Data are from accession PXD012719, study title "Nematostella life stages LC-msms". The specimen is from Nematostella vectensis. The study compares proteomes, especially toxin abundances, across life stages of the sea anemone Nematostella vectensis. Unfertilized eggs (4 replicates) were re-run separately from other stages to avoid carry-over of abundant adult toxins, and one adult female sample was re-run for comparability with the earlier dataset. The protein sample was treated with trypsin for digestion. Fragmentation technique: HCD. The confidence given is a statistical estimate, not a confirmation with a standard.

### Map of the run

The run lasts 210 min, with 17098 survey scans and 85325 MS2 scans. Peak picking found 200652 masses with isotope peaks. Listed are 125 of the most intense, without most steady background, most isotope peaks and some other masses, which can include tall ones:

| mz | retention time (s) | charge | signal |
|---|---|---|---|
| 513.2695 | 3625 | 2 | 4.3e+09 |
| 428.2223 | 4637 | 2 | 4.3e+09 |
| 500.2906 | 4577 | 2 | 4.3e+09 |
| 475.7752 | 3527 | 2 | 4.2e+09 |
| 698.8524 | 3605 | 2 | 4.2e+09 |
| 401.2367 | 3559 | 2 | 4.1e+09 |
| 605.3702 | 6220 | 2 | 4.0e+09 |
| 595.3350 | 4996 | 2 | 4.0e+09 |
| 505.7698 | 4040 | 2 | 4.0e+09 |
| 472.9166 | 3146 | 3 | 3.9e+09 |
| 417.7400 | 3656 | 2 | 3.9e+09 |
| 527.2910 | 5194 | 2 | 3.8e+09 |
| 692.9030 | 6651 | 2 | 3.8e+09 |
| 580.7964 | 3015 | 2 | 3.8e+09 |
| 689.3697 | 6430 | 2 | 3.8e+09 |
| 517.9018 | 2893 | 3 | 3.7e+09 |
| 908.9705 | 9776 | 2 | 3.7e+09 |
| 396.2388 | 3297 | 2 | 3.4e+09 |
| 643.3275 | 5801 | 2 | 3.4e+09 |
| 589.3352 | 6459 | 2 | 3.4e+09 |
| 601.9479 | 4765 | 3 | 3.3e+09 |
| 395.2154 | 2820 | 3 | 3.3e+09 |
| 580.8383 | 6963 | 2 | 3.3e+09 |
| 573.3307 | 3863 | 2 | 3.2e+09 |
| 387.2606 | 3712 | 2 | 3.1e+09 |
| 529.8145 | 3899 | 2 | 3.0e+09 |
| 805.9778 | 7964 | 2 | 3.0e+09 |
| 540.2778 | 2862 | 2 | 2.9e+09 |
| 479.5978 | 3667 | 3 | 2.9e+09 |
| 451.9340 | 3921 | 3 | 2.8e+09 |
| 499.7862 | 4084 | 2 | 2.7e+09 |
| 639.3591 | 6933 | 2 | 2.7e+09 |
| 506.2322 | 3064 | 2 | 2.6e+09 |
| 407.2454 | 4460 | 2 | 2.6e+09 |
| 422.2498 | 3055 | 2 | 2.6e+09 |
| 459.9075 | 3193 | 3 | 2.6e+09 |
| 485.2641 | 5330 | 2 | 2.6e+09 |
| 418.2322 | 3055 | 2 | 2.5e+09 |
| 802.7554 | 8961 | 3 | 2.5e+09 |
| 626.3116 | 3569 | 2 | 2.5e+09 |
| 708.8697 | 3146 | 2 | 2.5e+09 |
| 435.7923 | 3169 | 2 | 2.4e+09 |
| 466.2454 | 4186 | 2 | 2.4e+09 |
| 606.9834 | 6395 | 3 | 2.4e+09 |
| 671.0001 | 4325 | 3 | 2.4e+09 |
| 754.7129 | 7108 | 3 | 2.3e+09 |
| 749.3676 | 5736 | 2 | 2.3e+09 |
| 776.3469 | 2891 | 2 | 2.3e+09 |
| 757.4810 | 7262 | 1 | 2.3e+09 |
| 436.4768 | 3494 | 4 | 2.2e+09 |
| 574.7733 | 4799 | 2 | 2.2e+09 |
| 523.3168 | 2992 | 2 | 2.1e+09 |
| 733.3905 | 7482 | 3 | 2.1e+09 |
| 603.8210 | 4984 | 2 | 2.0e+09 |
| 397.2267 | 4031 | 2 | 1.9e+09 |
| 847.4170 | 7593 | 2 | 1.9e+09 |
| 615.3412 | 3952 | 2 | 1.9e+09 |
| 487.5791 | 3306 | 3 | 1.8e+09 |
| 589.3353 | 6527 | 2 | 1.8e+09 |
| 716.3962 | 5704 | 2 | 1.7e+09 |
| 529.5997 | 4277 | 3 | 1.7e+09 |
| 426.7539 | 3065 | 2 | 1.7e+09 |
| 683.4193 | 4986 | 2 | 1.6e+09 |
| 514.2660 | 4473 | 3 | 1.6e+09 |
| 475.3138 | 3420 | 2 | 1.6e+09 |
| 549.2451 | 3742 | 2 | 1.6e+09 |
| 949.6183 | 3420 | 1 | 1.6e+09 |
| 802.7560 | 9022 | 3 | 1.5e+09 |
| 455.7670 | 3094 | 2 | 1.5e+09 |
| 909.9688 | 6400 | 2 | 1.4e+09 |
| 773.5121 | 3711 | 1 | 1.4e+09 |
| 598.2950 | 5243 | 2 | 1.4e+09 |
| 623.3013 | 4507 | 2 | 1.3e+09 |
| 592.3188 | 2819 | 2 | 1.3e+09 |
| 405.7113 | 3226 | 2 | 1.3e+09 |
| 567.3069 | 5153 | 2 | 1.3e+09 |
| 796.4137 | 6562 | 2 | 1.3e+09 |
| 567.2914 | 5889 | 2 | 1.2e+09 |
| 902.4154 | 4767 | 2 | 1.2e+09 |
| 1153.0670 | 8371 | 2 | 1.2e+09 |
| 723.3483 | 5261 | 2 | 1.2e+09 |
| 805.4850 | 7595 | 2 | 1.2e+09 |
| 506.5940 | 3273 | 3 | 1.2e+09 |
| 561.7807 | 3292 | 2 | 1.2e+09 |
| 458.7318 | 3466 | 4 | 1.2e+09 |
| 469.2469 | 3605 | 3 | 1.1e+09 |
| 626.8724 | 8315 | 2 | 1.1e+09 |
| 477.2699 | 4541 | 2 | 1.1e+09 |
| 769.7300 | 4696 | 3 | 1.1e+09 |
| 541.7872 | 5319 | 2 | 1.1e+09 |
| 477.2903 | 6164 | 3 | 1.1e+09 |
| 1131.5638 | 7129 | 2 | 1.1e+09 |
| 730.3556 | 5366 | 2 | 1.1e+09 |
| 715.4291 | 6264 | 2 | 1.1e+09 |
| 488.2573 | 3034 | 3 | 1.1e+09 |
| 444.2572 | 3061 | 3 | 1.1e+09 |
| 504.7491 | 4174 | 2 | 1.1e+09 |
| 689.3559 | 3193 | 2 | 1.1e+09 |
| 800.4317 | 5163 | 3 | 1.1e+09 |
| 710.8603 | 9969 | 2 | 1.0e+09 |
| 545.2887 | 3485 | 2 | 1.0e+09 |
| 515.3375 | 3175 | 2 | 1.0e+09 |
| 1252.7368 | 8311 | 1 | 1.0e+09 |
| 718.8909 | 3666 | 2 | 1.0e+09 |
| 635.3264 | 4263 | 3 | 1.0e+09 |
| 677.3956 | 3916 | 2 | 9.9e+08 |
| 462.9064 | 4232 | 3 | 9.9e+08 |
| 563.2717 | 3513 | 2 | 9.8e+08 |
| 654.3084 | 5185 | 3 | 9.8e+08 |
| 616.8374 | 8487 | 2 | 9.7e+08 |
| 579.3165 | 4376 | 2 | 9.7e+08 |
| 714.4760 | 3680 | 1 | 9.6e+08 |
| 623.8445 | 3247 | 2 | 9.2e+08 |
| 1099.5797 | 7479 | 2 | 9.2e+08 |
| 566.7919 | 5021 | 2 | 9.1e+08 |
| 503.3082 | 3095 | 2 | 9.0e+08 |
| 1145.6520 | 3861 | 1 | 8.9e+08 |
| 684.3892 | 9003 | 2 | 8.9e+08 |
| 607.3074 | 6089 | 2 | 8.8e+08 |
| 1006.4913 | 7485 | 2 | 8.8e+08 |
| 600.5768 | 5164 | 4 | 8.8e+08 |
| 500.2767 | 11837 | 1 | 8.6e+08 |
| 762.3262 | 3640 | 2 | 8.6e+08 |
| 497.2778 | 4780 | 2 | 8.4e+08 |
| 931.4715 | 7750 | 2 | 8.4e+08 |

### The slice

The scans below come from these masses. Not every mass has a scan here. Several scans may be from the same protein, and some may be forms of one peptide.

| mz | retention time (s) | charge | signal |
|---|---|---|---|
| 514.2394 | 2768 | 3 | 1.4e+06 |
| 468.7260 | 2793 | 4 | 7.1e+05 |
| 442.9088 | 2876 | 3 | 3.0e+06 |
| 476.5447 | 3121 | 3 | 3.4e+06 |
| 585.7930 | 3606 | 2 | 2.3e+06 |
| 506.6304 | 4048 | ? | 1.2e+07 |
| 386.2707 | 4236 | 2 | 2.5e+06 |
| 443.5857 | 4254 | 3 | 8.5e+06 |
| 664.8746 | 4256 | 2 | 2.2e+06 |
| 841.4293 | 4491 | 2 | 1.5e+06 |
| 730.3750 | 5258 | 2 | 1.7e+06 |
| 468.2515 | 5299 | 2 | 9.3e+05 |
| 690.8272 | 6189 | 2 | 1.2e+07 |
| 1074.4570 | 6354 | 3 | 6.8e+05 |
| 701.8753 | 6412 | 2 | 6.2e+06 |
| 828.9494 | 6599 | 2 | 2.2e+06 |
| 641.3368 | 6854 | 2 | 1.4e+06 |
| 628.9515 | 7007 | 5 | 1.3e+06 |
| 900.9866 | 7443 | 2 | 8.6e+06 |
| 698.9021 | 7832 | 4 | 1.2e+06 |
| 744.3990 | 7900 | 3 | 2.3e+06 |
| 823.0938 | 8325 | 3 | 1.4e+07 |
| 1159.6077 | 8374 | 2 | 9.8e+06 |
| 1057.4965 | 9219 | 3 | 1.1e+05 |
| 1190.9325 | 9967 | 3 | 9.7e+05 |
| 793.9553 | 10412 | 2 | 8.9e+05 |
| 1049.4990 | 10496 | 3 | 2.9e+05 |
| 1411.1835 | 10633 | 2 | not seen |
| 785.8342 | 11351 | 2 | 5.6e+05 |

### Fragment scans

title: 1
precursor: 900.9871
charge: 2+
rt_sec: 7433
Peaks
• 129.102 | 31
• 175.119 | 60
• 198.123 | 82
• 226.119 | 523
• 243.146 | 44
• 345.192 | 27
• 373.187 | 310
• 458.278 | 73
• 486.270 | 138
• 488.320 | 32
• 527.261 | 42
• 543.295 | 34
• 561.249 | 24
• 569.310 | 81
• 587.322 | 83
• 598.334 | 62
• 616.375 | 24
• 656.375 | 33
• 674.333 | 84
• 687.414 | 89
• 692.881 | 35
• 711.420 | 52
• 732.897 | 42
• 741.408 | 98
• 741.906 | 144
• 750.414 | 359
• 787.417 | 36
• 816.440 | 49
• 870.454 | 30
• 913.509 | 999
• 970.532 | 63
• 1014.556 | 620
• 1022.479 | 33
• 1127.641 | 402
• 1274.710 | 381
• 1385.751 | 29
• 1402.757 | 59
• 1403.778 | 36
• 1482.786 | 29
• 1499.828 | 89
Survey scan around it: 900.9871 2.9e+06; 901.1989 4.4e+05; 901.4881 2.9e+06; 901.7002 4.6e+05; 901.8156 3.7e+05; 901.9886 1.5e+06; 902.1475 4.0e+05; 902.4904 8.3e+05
Peptide: LGMPQFLTPEAQSLLR
ID confidence: 99%
What each peak is:
- 175.12: y1
- 198.12: internal PQ-CO
- 226.12: internal PQ
- 373.19: internal PQF
- 486.27: internal PQFL
- 488.32: y4
- 527.26: b5
- 587.32: internal PQFLT
- 616.38: y5
- 674.33: b6
- 687.41: y6
- 692.88: y12-H2O 2+
- 741.41: y13-H2O 2+
- 741.91: y13-NH3 2+
- 750.41: y13 2+
- 787.42: b7
- 870.45: b8-H2O
- 913.51: y8
- 1014.56: y9
- 1127.64: y10
- 1274.71: y11
- 1385.75: y12-NH3
- 1402.76: y12
- 1482.79: y13-NH3
- 1499.83: y13

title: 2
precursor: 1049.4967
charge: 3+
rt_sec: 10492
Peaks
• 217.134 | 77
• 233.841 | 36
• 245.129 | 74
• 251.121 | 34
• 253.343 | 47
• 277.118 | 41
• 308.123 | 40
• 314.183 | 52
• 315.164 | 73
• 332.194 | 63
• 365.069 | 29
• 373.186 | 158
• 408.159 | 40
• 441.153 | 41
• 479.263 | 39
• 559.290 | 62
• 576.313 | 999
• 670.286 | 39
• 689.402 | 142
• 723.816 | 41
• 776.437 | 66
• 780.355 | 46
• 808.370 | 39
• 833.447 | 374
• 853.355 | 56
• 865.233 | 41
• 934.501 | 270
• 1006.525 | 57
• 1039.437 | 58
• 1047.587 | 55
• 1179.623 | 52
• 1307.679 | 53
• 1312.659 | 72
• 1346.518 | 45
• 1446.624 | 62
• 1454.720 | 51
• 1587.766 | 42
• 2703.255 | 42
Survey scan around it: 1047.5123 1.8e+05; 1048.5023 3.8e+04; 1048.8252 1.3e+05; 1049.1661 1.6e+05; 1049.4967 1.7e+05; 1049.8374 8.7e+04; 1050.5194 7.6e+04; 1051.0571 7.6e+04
Peptide: GHSQAADWWSYGVLMFEMLTGSLPFQGK at M+3
ID confidence: 80%
Lower-ranked matches: GHSQ(deam)AADWWSYGVLMFEMLTGSLPFQGK at M+2, 5%
Deamidation and a 13C precursor both add about 1 Da.
What each peak is for the first candidate:
- 217.13: internal PF-CO
- 245.13: internal PF
- 277.12: internal FE
- 308.12: internal SYG
- 314.18: y3-H2O
- 315.16: y3-NH3
- 332.19: y3
- 373.19: internal PFQ
- 408.16: internal MFE
- 479.26: y4
- 559.29: y5-NH3
- 576.31: y5
- 689.40: y6
- 776.44: y7
- 833.45: y8
- 853.36: b8
- 934.50: y9
- 1039.44: b9
- 1047.59: y10
- 1307.68: y12
- 1454.72: y13

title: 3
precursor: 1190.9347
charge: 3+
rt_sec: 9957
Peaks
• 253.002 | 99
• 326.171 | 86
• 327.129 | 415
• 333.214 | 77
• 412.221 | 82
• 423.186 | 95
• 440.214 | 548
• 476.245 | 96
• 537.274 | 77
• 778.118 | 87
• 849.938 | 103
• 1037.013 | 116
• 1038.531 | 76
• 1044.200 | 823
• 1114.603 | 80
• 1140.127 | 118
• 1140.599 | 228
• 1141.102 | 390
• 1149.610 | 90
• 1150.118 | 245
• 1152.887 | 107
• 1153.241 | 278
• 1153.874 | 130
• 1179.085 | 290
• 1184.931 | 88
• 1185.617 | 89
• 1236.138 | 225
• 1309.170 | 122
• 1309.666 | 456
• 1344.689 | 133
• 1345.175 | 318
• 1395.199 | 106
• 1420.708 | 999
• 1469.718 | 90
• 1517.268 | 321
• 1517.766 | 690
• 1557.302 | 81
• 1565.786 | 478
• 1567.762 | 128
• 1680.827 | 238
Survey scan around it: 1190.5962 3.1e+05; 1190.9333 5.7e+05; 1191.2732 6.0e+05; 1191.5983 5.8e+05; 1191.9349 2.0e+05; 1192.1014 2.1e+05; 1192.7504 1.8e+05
Peptide: IPDNPPFTAFLGNLPYDVEREDILEFFSSVK at M+1
ID confidence: 90%
What each peak is:
- 326.17: b3
- 327.13: internal PDN
- 333.21: y3
- 412.22: a4
- 423.19: b4-NH3
- 440.21: b4
- 537.27: b5
- 1037.01: y17 2+
- 1179.09: y20 2+
- 1184.93: precursor-NH3 3+
- 1309.17: y22 2+
- 1309.67: y22 2+ 13C
- 1344.69: y23 2+
- 1395.20: y24 2+
- 1517.27: y26 2+
- 1517.77: y26 2+ 13C
- 1557.30: y27-NH3 2+
- 1565.79: y27 2+
- 1680.83: y14-NH3

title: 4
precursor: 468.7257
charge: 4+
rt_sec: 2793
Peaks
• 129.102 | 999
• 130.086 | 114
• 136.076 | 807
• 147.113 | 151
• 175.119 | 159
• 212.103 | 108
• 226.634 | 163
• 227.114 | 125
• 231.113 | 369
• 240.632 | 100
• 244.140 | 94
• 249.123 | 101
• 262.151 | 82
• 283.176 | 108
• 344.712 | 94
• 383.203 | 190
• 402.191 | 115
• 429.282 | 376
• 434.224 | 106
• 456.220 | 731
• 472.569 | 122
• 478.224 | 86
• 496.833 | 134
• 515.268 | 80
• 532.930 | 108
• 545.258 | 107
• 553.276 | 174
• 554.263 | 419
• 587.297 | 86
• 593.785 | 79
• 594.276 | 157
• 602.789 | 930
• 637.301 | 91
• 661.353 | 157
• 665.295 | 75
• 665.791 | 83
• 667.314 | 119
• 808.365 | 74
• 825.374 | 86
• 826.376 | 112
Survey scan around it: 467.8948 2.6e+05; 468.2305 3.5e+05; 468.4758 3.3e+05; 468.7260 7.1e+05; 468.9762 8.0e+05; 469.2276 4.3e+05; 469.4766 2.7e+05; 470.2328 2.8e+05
Peptide: SRPDPNPPREENGYSR at M+1
ID confidence: 90%
What each peak is:
- 136.08: imm(Y)
- 175.12: y1
- 212.10: internal PN
- 227.11: b2-NH3
- 244.14: b2
- 262.15: y2
- 383.20: internal PRE
- 402.19: y10 3+
- 456.22: b4
- 545.26: y9-H2O 2+
- 553.28: b5
- 554.26: y9 2+
- 593.79: y10-H2O 2+
- 594.28: y10-NH3 2+
- 602.79: y10 2+
- 667.31: b6

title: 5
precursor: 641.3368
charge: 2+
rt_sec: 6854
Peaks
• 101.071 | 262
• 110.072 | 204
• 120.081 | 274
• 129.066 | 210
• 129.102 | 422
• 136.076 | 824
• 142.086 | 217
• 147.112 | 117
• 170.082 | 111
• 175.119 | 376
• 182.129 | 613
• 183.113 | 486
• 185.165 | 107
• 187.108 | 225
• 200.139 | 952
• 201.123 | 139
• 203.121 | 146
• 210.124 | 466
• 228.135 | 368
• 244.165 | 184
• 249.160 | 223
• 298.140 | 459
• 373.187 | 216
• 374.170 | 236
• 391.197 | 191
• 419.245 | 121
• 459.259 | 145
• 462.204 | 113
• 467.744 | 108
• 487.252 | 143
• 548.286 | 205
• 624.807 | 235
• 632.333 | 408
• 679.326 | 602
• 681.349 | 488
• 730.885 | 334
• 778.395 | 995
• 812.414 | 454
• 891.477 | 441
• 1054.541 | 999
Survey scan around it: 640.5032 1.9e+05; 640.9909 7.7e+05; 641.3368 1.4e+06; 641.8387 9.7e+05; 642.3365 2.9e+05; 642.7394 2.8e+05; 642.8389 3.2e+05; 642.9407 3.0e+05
Peptide: QVYIVMELMR
ID confidence: 99%
What each peak is:
- 101.07: a1
- 136.08: imm(Y)
- 175.12: y1
- 200.14: a2
- 210.12: b2-H2O
- 228.14: b2
- 373.19: b3-H2O
- 374.17: b3-NH3
- 391.20: b3
- 419.25: y3
- 487.25: b4-NH3
- 548.29: y4
- 632.33: precursor-H2O 2+
- 679.33: y5
- 778.40: y6
- 891.48: y7
- 1054.54: y8

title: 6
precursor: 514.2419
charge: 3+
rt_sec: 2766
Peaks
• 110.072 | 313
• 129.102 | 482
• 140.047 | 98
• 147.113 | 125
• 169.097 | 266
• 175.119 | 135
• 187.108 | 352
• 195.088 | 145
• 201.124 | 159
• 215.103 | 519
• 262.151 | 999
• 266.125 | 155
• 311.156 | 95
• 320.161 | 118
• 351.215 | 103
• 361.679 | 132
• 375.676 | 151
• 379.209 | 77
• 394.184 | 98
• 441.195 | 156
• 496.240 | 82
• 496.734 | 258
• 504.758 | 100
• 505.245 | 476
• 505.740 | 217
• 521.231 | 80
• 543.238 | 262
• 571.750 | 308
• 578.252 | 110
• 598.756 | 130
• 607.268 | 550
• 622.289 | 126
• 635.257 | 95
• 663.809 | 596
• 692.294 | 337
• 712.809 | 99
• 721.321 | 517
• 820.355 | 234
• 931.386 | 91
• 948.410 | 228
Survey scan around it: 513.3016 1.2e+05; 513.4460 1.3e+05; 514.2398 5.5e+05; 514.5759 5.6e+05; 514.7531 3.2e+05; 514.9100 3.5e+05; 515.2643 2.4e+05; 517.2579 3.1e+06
Peptide: VDIAGHQQGGGGSDSR
ID confidence: 99%
What each peak is:
- 110.07: imm(H)
- 175.12: y1
- 187.11: a2
- 195.09: internal GH
- 215.10: b2
- 262.15: y2
- 266.13: internal HQ
- 379.21: internal IAGH
- 394.18: internal HQQ
- 521.23: y5
- 543.24: y11 2+
- 571.75: y12 2+
- 578.25: y6
- 598.76: y13-NH3 2+
- 607.27: y13 2+
- 663.81: y14 2+
- 692.29: y8
- 712.81: y15-NH3 2+
- 721.32: y15 2+
- 820.36: y9
- 931.39: y10-NH3
- 948.41: y10

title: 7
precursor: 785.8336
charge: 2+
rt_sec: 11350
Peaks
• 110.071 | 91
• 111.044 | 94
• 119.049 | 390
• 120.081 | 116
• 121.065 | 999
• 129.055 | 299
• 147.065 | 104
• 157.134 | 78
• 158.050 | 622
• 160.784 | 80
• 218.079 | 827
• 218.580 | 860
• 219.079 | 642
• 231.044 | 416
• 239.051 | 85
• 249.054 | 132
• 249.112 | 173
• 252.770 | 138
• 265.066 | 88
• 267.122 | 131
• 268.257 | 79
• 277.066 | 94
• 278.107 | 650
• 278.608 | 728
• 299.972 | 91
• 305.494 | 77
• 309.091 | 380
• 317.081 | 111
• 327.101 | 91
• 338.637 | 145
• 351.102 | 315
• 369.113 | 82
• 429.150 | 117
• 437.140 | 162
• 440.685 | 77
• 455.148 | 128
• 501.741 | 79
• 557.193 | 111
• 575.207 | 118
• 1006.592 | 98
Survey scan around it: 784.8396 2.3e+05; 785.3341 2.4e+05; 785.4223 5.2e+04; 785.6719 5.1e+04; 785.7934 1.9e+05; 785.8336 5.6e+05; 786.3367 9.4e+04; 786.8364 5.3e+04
Peptide: no confident match

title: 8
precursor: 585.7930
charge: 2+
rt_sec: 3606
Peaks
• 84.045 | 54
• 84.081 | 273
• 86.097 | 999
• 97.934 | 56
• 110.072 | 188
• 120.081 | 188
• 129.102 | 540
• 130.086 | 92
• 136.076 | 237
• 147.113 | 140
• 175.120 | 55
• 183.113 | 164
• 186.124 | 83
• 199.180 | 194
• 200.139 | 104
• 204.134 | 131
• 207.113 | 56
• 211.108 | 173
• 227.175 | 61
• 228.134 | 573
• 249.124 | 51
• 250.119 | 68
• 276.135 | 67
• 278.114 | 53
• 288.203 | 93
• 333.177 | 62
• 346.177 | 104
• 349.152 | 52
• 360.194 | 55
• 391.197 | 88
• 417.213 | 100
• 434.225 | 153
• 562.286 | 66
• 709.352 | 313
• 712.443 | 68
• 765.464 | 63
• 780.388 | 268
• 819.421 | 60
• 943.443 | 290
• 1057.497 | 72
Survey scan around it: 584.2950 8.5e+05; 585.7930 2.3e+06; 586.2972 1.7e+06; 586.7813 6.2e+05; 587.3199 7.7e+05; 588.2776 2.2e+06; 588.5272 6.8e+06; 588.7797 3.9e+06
Peptide: LNYAFQTEGK
ID confidence: 99%
What each peak is:
- 84.05: imm(E-H2O)
- 84.08: imm(K-NH3)
- 86.10: imm(L/I)
- 120.08: imm(F)
- 129.10: y1-H2O
- 130.09: y1-NH3
- 136.08: imm(Y)
- 147.11: y1
- 186.12: y2-H2O
- 200.14: a2
- 204.13: y2
- 211.11: b2-NH3
- 228.13: b2
- 250.12: internal NY-CO
- 276.14: internal FQ
- 278.11: internal NY
- 333.18: y3
- 346.18: y6-H2O 2+
- 349.15: internal NYA
- 391.20: b3
- 434.23: y4
- 562.29: y5
- 709.35: y6
- 780.39: y7
- 943.44: y8
- 1057.50: y9

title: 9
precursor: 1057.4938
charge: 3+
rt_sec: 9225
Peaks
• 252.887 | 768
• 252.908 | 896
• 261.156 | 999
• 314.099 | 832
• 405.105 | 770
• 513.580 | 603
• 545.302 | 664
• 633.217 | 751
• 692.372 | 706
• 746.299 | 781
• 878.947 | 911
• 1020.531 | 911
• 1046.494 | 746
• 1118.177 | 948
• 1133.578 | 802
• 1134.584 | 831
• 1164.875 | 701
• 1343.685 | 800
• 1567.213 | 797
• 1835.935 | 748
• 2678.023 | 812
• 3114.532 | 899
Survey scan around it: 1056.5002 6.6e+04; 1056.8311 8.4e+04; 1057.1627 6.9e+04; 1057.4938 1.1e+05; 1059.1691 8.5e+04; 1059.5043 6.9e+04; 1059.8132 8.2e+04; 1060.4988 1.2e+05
Peptide: DEC(cam)VEIFQDQFPDSGPGLIEQAFNAVNK at M+3
ID confidence: 85%
What each peak is:
- 261.16: y2
- 405.11: b3
- 545.30: y5
- 633.22: b5
- 692.37: y6
- 746.30: b6
- 878.95: y17 2+
- 1133.58: y10
- 1134.58: y10 13C

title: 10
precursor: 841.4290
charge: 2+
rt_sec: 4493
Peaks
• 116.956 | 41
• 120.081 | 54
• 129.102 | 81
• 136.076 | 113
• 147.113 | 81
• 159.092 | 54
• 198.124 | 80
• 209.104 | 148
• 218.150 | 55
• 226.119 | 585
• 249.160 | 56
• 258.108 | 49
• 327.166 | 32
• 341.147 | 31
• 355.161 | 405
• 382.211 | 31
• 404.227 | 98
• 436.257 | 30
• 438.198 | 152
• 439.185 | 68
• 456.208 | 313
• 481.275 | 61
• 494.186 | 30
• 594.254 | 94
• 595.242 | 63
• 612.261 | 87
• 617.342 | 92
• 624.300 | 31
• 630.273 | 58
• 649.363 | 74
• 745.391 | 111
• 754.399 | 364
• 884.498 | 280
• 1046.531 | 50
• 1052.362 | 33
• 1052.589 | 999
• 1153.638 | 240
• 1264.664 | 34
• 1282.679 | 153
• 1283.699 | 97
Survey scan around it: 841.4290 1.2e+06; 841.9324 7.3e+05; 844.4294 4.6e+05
Peptide: SSPQETPAPAVNVWAK
ID confidence: 99%
What each peak is:
- 129.10: y1-H2O
- 147.11: y1
- 159.09: imm(W)
- 198.12: internal PQ-CO
- 218.15: y2
- 226.12: internal PQ
- 258.11: internal QE
- 355.16: internal PQE
- 382.21: internal PAVN
- 404.23: y3
- 436.26: internal PAPAV
- 456.21: internal PQET
- 481.28: internal PAVNV
- 612.26: b6-H2O
- 617.34: y5
- 624.30: internal PQETPA
- 630.27: b6
- 745.39: y14-H2O 2+
- 754.40: y14 2+
- 884.50: y8
- 1052.59: y10
- 1153.64: y11
- 1264.66: y12-H2O
- 1282.68: y12

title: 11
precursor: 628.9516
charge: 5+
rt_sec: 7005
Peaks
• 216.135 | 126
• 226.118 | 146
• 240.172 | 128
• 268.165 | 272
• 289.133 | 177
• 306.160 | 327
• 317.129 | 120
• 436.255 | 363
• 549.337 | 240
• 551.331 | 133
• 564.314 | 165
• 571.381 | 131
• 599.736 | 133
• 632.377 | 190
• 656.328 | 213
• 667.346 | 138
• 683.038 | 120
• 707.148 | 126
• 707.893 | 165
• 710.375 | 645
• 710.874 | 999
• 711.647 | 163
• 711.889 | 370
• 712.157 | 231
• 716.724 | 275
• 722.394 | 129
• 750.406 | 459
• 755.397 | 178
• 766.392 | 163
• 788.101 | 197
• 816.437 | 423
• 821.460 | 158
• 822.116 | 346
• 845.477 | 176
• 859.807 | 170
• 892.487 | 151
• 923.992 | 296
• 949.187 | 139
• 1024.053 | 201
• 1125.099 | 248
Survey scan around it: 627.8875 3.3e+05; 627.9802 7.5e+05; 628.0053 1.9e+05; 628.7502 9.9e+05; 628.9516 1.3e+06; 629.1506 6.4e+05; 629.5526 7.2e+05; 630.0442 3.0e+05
Peptide: GAPAPGILTLTTSLSKPFC(cam)HLDKYPTLLK at M+1
ID confidence: 90%
What each peak is:
- 226.12: b3
- 268.17: internal PGI
- 436.26: internal PAPGI
- 549.34: internal PAPGIL
- 564.31: b7
- 571.38: y5
- 683.04: y17 3+
- 716.72: y18 3+
- 750.41: y19 3+
- 788.10: y20 3+
- 816.44: y13 2+
- 923.99: y15 2+
- 1024.05: y17 2+
- 1125.10: y19 2+

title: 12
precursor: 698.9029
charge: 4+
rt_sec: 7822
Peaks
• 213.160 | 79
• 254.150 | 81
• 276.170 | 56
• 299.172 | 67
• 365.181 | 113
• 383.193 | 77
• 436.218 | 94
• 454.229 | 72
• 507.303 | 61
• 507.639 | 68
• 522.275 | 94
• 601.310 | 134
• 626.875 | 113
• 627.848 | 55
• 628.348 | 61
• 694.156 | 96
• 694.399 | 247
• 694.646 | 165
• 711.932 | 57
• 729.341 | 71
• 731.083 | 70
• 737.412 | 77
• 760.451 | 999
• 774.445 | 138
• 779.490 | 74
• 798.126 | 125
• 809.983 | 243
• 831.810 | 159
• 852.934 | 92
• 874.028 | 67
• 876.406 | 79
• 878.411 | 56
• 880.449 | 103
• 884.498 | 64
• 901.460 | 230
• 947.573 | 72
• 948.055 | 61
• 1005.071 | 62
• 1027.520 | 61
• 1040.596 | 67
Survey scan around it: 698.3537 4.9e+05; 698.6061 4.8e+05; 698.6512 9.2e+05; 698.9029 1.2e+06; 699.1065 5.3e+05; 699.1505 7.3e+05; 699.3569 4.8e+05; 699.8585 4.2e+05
Peptide: QGITALQADFKVPGLPVAIVEEAIRR at M+1
ID confidence: 90%
What each peak is:
- 213.16: internal IV
- 254.15: internal VPG
- 276.17: internal FK
- 299.17: b3
- 383.19: b4-NH3
- 454.23: b5-NH3
- 507.30: y14 3+
- 507.64: y14 3+ 13C
- 626.88: y11 2+
- 627.85: b12-H2O 2+
- 628.35: b12-NH3 2+
- 694.16: precursor-H2O 4+
- 694.40: precursor-NH3 4+
- 694.65: precursor-NH3 4+ 13C
- 711.93: y13 2+
- 760.45: y14 2+
- 774.45: y21 3+
- 798.13: y22 3+
- 809.98: y15 2+
- 831.81: y23 3+
- 874.03: y16 2+
- 880.45: b9-H2O
- 947.57: y17 2+
- 1005.07: y18 2+
- 1027.52: b10-H2O
- 1040.60: y19 2+

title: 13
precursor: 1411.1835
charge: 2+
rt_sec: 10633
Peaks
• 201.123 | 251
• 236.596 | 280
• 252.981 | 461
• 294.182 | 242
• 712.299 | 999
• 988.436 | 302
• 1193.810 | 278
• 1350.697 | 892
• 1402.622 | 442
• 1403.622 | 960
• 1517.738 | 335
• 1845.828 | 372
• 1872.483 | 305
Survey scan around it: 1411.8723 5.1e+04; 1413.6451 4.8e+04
Peptide: DIDNYQLLTDILGIEDYLGDMDFK at M+2
ID confidence: 55%
What each peak is:
- 201.12: a2
- 294.18: y2
- 712.30: y6
- 988.44: y8
- 1402.62: y12
- 1403.62: y12 13C

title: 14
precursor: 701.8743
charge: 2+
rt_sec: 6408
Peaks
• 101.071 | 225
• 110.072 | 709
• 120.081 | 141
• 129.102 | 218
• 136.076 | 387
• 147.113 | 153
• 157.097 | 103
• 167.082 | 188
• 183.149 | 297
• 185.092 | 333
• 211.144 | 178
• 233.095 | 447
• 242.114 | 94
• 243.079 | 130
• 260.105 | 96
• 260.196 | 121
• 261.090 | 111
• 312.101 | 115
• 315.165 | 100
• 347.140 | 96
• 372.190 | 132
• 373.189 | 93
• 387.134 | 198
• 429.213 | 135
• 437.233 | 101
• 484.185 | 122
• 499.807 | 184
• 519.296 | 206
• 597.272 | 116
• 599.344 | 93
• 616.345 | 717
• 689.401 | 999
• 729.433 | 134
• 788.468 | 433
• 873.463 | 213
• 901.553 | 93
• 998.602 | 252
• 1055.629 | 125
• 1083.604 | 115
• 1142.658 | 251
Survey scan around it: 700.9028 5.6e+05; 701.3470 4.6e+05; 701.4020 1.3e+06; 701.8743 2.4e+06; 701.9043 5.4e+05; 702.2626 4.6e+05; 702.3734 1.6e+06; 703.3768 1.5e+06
Peptide: EMSGPLVGLC(cam)VLK
ID confidence: 99%
What each peak is:
- 129.10: y1-H2O
- 147.11: y1
- 157.10: internal VG
- 183.15: internal PL-CO
- 211.14: internal PL
- 233.10: a2
- 242.11: internal SGP
- 243.08: b2-H2O
- 260.11: internal C(cam)V
- 260.20: y2
- 261.09: b2
- 373.19: internal LC(cam)V
- 387.13: b4-H2O
- 484.19: b5-H2O
- 499.81: y9 2+
- 519.30: y4
- 597.27: b6-H2O
- 689.40: y6
- 788.47: y7
- 901.55: y8
- 998.60: y9
- 1055.63: y10
- 1142.66: y11

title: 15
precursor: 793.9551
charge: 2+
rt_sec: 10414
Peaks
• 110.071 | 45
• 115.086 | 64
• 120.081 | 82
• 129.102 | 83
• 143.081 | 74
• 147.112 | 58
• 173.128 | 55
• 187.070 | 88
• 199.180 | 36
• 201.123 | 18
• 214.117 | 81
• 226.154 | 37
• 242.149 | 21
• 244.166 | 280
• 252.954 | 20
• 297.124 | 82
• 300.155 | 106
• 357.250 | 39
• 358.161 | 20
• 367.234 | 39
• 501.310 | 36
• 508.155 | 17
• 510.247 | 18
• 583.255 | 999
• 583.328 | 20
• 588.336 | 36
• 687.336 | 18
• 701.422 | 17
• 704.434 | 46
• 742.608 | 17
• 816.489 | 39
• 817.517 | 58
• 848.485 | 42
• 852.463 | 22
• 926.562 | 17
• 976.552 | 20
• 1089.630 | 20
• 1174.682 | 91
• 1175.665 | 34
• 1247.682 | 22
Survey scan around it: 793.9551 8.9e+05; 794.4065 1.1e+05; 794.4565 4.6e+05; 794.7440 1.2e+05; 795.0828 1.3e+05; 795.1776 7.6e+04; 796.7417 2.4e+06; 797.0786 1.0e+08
Peptide: EGLIDEILLSFIPK
ID confidence: 99%
What each peak is:
- 120.08: imm(F)
- 129.10: y1-H2O
- 147.11: y1
- 187.07: b2
- 226.15: y2-H2O
- 244.17: y2
- 300.16: b3
- 357.25: y3
- 358.16: internal IDE
- 704.43: y6
- 817.52: y7
- 1174.68: y10

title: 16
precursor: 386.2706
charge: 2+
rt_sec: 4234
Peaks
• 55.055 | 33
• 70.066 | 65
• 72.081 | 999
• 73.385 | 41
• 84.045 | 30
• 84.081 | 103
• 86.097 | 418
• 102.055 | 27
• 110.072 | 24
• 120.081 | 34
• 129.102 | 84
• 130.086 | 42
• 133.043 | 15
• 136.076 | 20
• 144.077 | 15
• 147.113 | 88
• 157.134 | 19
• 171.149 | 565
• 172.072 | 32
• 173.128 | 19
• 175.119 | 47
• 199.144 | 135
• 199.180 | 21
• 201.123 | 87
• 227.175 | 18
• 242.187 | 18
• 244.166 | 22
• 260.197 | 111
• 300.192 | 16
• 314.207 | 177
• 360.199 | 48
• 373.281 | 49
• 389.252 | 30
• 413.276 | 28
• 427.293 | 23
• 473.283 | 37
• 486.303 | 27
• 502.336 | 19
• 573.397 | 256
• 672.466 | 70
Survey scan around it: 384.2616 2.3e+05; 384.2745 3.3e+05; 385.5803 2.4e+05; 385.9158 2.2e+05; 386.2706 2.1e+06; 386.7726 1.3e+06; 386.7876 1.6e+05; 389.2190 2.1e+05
Peptide: VVSLLIK
ID confidence: 98%
What each peak is:
- 72.08: imm(V)
- 84.08: imm(K-NH3)
- 86.10: imm(L/I)
- 129.10: y1-H2O
- 130.09: y1-NH3
- 147.11: y1
- 171.15: a2
- 173.13: internal SL-CO
- 199.14: b2
- 199.18: internal LL-CO
- 201.12: internal SL
- 227.18: internal LL
- 242.19: y2-H2O
- 260.20: y2
- 300.19: internal VSL
- 314.21: internal SLL
- 373.28: y3
- 413.28: internal VSLL
- 427.29: internal SLLI
- 573.40: y5
- 672.47: y6

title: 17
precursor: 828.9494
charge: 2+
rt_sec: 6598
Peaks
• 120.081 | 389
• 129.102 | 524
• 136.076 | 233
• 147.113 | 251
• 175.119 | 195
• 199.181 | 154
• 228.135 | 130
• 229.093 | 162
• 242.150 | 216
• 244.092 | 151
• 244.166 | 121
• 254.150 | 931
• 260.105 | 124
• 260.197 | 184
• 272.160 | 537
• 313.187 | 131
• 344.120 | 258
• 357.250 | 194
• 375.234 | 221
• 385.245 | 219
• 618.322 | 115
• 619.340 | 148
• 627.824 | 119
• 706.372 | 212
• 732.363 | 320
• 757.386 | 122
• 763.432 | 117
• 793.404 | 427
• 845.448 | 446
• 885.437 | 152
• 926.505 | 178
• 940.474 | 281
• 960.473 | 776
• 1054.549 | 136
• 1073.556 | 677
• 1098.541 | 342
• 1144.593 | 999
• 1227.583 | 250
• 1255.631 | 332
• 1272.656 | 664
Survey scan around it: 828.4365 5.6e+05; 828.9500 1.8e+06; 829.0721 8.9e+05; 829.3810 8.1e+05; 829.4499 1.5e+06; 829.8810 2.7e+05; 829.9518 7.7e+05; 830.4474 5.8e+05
Peptide: ASLIQALDLNNESLR
ID confidence: 99%
What each peak is:
- 175.12: y1
- 228.14: internal LN
- 229.09: internal NN
- 242.15: internal IQ
- 244.09: internal NE
- 244.17: a3
- 254.15: b3-H2O
- 272.16: b3
- 313.19: internal IQA
- 357.25: a4
- 375.23: y3
- 385.25: b4
- 618.32: y5
- 627.82: y11-H2O 2+
- 732.36: y6
- 845.45: y7
- 960.47: y8
- 1073.56: y9
- 1144.59: y10
- 1255.63: y11-NH3
- 1272.66: y11

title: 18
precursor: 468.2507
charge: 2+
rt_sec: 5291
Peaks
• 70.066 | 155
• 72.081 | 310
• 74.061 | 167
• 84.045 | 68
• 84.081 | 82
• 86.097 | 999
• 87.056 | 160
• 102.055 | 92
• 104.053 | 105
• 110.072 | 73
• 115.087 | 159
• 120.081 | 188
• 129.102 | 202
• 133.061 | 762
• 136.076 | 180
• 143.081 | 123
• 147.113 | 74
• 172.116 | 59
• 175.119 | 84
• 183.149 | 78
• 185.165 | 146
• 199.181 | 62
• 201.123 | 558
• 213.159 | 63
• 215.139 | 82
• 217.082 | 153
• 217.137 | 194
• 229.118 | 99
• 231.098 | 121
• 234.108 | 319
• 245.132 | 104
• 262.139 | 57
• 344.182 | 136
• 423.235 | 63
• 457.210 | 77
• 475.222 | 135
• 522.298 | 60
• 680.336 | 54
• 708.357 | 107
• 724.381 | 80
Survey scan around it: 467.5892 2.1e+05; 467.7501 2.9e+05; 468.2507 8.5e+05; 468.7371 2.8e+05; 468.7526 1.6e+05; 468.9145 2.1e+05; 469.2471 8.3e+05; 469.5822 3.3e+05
Peptide: (carb)-VLGQGSFGK
ID confidence: 40%
What each peak is:
- 72.08: imm(V)
- 84.05: imm(Q-NH3)
- 84.08: imm(K-NH3)
- 86.10: imm(L/I)
- 115.09: a1
- 120.08: imm(F)
- 129.10: y1-H2O
- 143.08: b1
- 147.11: y1
- 423.24: b4-H2O
- 680.34: y7

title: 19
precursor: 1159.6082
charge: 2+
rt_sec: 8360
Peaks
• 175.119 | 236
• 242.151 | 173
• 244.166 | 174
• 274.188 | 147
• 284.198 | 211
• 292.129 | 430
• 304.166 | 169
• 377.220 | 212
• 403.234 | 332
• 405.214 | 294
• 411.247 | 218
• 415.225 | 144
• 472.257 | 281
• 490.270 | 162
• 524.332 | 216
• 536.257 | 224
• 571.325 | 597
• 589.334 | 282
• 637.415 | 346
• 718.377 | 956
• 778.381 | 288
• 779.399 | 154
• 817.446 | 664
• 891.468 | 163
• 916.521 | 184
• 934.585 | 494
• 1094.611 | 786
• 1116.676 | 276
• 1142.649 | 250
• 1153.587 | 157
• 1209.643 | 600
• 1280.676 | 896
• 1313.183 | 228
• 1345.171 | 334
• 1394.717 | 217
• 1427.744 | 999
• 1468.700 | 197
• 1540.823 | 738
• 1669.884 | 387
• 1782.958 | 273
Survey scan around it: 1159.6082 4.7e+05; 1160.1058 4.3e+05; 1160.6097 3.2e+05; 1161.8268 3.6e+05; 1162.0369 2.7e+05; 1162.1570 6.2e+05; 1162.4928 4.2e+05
Peptide: AYGLMLELFADC(cam)PTVLLHVR
ID confidence: 99%
What each peak is:
- 175.12: y1
- 274.19: y2
- 292.13: b3
- 377.22: a4
- 405.21: b4
- 411.25: y3
- 524.33: y4
- 536.26: b5
- 637.42: y5
- 778.38: b7
- 891.47: b8
- 934.59: y8
- 1094.61: y9
- 1209.64: y10
- 1280.68: y11
- 1427.74: y12
- 1540.82: y13
- 1669.88: y14
- 1782.96: y15

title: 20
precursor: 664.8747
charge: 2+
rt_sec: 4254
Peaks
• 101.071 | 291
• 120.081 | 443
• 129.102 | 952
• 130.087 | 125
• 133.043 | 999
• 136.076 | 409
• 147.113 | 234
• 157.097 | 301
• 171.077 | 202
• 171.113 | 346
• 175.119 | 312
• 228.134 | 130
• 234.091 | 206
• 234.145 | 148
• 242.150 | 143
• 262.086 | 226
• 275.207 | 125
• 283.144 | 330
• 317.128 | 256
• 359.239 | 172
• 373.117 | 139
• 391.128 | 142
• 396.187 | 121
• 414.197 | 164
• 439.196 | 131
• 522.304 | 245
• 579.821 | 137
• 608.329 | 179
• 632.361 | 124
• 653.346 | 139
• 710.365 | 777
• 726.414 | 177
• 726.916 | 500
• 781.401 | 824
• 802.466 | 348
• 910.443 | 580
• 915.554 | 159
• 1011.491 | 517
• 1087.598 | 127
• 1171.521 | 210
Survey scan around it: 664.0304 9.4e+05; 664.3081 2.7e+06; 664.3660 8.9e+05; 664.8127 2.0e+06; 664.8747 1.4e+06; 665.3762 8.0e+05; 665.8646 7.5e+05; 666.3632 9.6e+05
Peptide: LGAGDLGIEDIKK
ID confidence: 99%
What each peak is:
- 129.10: y1-H2O
- 130.09: y1-NH3
- 147.11: y1
- 171.11: b2
- 242.15: b3
- 275.21: y2
- 396.19: b5-H2O
- 414.20: b5
- 579.82: y11 2+
- 608.33: y12 2+
- 632.36: y5
- 802.47: y7
- 915.55: y8
- 1087.60: y10

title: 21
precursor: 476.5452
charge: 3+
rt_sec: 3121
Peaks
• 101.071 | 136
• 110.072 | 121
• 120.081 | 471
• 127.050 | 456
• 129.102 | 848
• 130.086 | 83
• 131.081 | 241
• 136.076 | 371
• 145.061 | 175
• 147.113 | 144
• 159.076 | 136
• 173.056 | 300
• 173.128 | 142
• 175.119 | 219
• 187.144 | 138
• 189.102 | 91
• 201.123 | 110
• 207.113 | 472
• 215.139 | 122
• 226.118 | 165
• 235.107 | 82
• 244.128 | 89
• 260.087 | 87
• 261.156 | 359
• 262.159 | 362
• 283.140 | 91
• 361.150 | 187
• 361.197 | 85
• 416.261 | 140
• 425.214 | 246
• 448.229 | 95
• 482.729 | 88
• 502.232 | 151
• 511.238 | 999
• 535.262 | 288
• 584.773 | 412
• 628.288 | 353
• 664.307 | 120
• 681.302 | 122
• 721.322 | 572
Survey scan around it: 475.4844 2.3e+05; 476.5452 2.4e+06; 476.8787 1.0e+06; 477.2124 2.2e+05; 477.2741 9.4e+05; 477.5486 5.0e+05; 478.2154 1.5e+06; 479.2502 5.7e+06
Peptide: GDSFGDKGESSWR
ID confidence: 99%
What each peak is:
- 120.08: imm(F)
- 145.06: a2
- 173.06: b2
- 175.12: y1
- 207.11: internal SF-CO
- 235.11: internal SF
- 244.13: internal DK
- 260.09: b3
- 361.15: internal SSW
- 361.20: y2
- 425.21: y7 2+
- 448.23: y3
- 482.73: y8 2+
- 502.23: y9-H2O 2+
- 511.24: y9 2+
- 535.26: y4
- 584.77: y10 2+
- 628.29: y11 2+
- 664.31: y5
- 721.32: y6

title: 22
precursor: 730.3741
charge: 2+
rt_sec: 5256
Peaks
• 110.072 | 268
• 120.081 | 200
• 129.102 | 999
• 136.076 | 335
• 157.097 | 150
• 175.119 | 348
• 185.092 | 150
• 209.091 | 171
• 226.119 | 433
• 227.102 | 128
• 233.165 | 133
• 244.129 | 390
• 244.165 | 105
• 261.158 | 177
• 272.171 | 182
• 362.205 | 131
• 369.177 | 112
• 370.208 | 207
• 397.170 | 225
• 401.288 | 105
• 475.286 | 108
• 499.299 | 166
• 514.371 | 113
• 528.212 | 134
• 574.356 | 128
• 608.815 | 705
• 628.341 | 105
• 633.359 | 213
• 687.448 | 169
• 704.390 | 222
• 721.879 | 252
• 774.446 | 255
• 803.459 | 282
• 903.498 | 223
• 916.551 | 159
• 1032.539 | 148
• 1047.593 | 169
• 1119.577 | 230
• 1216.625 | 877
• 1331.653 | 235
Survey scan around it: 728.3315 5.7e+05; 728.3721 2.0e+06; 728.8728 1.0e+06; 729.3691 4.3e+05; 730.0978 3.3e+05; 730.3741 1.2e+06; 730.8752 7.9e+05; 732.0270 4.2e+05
Peptide: KDPSEEMEILLR
ID confidence: 99%
What each peak is:
- 157.10: internal PS-CO
- 175.12: y1
- 185.09: internal PS
- 226.12: b2-H2O
- 227.10: b2-NH3
- 244.13: b2
- 401.29: y3
- 514.37: y4
- 608.82: y10 2+
- 903.50: y7
- 1032.54: y8
- 1119.58: y9
- 1216.63: y10
- 1331.65: y11
Another precursor seems to contribute: QADVMIVAGTLTNK, charge 2, m/z 730.89; its peaks: y2 261.16, y3 362.21, y4 475.29, y6 633.36, y7 704.39, y8 803.46, y9 916.55, y10 1047.59

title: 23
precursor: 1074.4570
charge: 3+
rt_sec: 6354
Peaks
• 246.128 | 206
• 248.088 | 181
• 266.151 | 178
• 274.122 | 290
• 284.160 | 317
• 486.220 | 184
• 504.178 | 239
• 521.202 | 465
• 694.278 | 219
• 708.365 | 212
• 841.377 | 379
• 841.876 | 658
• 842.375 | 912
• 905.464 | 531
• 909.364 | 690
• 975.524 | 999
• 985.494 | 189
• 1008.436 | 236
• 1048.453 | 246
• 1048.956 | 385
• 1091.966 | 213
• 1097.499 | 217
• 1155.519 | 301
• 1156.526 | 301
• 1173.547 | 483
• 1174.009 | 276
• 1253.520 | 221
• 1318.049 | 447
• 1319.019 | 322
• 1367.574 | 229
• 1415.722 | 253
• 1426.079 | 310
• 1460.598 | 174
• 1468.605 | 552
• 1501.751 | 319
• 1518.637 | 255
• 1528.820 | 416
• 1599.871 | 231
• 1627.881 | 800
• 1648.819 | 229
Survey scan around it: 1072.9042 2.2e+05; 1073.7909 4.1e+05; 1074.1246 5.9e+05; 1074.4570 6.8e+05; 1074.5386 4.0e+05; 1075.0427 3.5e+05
Peptide: SPVSDVEC(cam)YSPERDEWQFVSQMNNC(cam)R at M+2
ID confidence: 90%
What each peak is:
- 266.15: b3-H2O
- 284.16: b3
- 486.22: b5
- 504.18: internal DVEC(cam)
- 694.28: y5
- 909.36: y7
- 1008.44: y8
- 1048.45: y16 2+
- 1048.96: y16 2+ 13C
- 1091.97: y17 2+
- 1253.52: y19 2+
- 1318.05: y20 2+
- 1367.57: y21 2+
- 1468.61: y23 2+

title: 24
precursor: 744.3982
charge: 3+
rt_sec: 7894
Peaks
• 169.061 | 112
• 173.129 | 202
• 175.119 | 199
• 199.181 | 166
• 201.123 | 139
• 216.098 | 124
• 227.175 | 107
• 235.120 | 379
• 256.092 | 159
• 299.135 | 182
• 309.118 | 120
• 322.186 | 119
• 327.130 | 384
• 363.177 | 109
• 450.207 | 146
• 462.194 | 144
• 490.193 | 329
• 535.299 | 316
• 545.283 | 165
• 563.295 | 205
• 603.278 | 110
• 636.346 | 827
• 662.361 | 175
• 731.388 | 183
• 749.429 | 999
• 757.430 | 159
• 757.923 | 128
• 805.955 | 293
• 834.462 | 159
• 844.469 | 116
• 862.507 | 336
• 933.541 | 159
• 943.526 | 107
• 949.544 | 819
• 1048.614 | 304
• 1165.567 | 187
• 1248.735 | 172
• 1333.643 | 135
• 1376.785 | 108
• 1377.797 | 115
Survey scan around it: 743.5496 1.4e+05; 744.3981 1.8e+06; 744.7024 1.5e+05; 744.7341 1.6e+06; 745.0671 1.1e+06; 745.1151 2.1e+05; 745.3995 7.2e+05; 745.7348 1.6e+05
Peptide: EGSAYIPHQSLVSIITNVFR
ID confidence: 99%
What each peak is:
- 169.06: b2-H2O
- 173.13: internal SL-CO
- 175.12: y1
- 199.18: internal II-CO
- 201.12: internal SL
- 216.10: internal QS
- 227.18: internal II
- 235.12: internal PH
- 256.09: b3-H2O
- 322.19: y2
- 327.13: b4-H2O
- 363.18: internal PHQ
- 450.21: internal PHQS
- 490.19: b5-H2O
- 535.30: y4
- 563.30: internal PHQSL
- 603.28: b6-H2O
- 636.35: y5
- 662.36: internal PHQSLV
- 749.43: y6
- 757.43: y13 2+
- 805.96: y14 2+
- 862.51: y7
- 949.54: y8
- 1048.61: y9
- 1165.57: b11-H2O
- 1248.74: y11
- 1376.79: y12
- 1377.80: y12 13C

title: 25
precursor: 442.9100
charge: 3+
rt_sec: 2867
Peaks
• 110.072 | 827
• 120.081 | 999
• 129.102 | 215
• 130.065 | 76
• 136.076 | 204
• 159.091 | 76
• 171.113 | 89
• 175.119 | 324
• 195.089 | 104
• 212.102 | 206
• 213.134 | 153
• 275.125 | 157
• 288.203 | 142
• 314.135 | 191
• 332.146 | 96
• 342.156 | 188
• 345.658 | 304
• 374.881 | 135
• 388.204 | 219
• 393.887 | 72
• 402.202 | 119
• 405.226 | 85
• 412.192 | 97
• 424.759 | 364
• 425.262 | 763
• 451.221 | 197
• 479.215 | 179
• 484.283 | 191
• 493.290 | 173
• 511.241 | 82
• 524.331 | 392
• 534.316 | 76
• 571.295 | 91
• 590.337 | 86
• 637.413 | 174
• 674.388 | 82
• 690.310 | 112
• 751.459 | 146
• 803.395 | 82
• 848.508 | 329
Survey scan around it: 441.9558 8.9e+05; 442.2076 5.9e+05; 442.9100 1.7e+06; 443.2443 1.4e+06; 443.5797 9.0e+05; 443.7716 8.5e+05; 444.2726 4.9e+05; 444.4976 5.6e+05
Peptide: FGHHPNIVHLR
ID confidence: 99%
What each peak is:
- 110.07: imm(H)
- 120.08: imm(F)
- 175.12: y1
- 195.09: internal GH
- 212.10: internal PN
- 213.13: y3 2+
- 275.13: internal HH
- 288.20: y2
- 332.15: internal GHH
- 342.16: b3
- 345.66: b6 2+
- 374.88: y9 3+
- 393.89: y10 3+
- 402.20: b7 2+
- 424.76: y7 2+
- 425.26: y3
- 451.22: a4
- 479.22: b4
- 493.29: y8 2+
- 524.33: y4
- 637.41: y5
- 690.31: b6
- 751.46: y6
- 803.40: b7
- 848.51: y7

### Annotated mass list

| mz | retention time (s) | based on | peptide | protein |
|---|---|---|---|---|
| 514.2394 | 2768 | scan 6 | VDIAGHQQGGGGSDSR | RRM domain-containing protein (A7RG78) |
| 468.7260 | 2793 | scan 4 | SRPDPNPPREENGYSR at M+1 | RRM domain-containing protein (A7RG78) |
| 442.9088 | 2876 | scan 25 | FGHHPNIVHLR | non-specific serine/threonine protein kinase (A7SWM6) |
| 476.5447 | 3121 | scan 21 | GDSFGDKGESSWR | RRM domain-containing protein (A7RG78) |
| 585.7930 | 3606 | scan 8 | LNYAFQTEGK | non-specific serine/threonine protein kinase (A7SWM6) |
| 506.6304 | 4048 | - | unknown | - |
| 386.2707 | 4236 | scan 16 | VVSLLIK | Hypoxanthine phosphoribosyltransferase (A7STM7) |
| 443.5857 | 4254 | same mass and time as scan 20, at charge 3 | LGAGDLGIEDIKK | non-specific serine/threonine protein kinase (A7SWM6) |
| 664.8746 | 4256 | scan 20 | LGAGDLGIEDIKK | non-specific serine/threonine protein kinase (A7SWM6) |
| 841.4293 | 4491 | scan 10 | SSPQETPAPAVNVWAK | RRM domain-containing protein (A7RG78) |
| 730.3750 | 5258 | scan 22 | KDPSEEMEILLR | non-specific serine/threonine protein kinase (A7SWM6) |
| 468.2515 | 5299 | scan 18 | (carb)-VLGQGSFGK (only a guess) | non-specific serine/threonine protein kinase (A7SWM6), if the peptide is right |
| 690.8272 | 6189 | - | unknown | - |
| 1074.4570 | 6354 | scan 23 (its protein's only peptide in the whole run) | SPVSDVEC(cam)YSPERDEWQFVSQMNNC(cam)R at M+2 | BTB domain-containing protein (A7RQ26) (rests on one peptide) |
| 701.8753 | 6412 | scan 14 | EMSGPLVGLC(cam)VLK | Hypoxanthine phosphoribosyltransferase (A7STM7) |
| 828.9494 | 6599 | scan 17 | ASLIQALDLNNESLR | RRM domain-containing protein (A7RG78) |
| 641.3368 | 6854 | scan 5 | QVYIVMELMR | non-specific serine/threonine protein kinase (A7SWM6) |
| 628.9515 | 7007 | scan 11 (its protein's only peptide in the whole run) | GAPAPGILTLTTSLSKPFC(cam)HLDKYPTLLK at M+1 | Rho guanine nucleotide exchange factor 7 (A7SKW6) (rests on one peptide) |
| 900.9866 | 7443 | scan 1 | LGMPQFLTPEAQSLLR | non-specific serine/threonine protein kinase (A7SWM6) |
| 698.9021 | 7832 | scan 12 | QGITALQADFKVPGLPVAIVEEAIRR at M+1 | polyribonucleotide nucleotidyltransferase (A7RP27) |
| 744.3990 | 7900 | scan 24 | EGSAYIPHQSLVSIITNVFR | DNA primase large subunit (A7RM38) |
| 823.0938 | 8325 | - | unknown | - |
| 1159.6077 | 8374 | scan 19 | AYGLMLELFADC(cam)PTVLLHVR | polyribonucleotide nucleotidyltransferase (A7RP27) |
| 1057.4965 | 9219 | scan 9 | DEC(cam)VEIFQDQFPDSGPGLIEQAFNAVNK at M+3 | polyribonucleotide nucleotidyltransferase (A7RP27) |
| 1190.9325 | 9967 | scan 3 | IPDNPPFTAFLGNLPYDVEREDILEFFSSVK at M+1 | RRM domain-containing protein (A7RG78) |
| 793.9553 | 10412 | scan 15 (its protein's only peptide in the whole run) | EGLIDEILLSFIPK | Bacterial bifunctional deaminase-reductase C-terminal domain-containing protein (A7RUJ1) (rests on one peptide) |
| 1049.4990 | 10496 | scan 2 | GHSQAADWWSYGVLMFEMLTGSLPFQGK at M+3 (uncertain) | non-specific serine/threonine protein kinase (A7SWM6) |
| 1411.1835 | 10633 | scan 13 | DIDNYQLLTDILGIEDYLGDMDFK at M+2 (uncertain) | polyribonucleotide nucleotidyltransferase (A7RP27), if the peptide is right |
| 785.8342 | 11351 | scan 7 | unknown | - |

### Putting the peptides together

- Scans 1, 2, 5, 8, 20, 22 and 25: 7 peptides of non-specific serine/threonine protein kinase (NEMVEDRAFT_v1g135493, A7SWM6). These scans cover residues 74-83, 184-211, 225-240, 251-263, 392-414 and 422-431 of its 589 residues. Scan 18 may belong here too.
- Scans 3, 4, 6, 10, 17 and 21: 6 peptides of RRM domain-containing protein (NEMVEDRAFT_v1g238031, A7RG78). These scans cover residues 97-127, 154-168, 174-189, 206-221, 367-379 and 533-548 of its 687 residues.
- Scans 9, 12 and 19: 3 peptides of polyribonucleotide nucleotidyltransferase (NEMVEDRAFT_v1g30443, A7RP27). These scans cover residues 265-292, 503-528 and 647-666 of its 710 residues. Scan 13 may belong here too.
- Scans 14 and 16: 2 peptides of Hypoxanthine phosphoribosyltransferase (NEMVEDRAFT_v1g131270, A7STM7). These scans cover residues 47-59 and 150-156 of its 210 residues.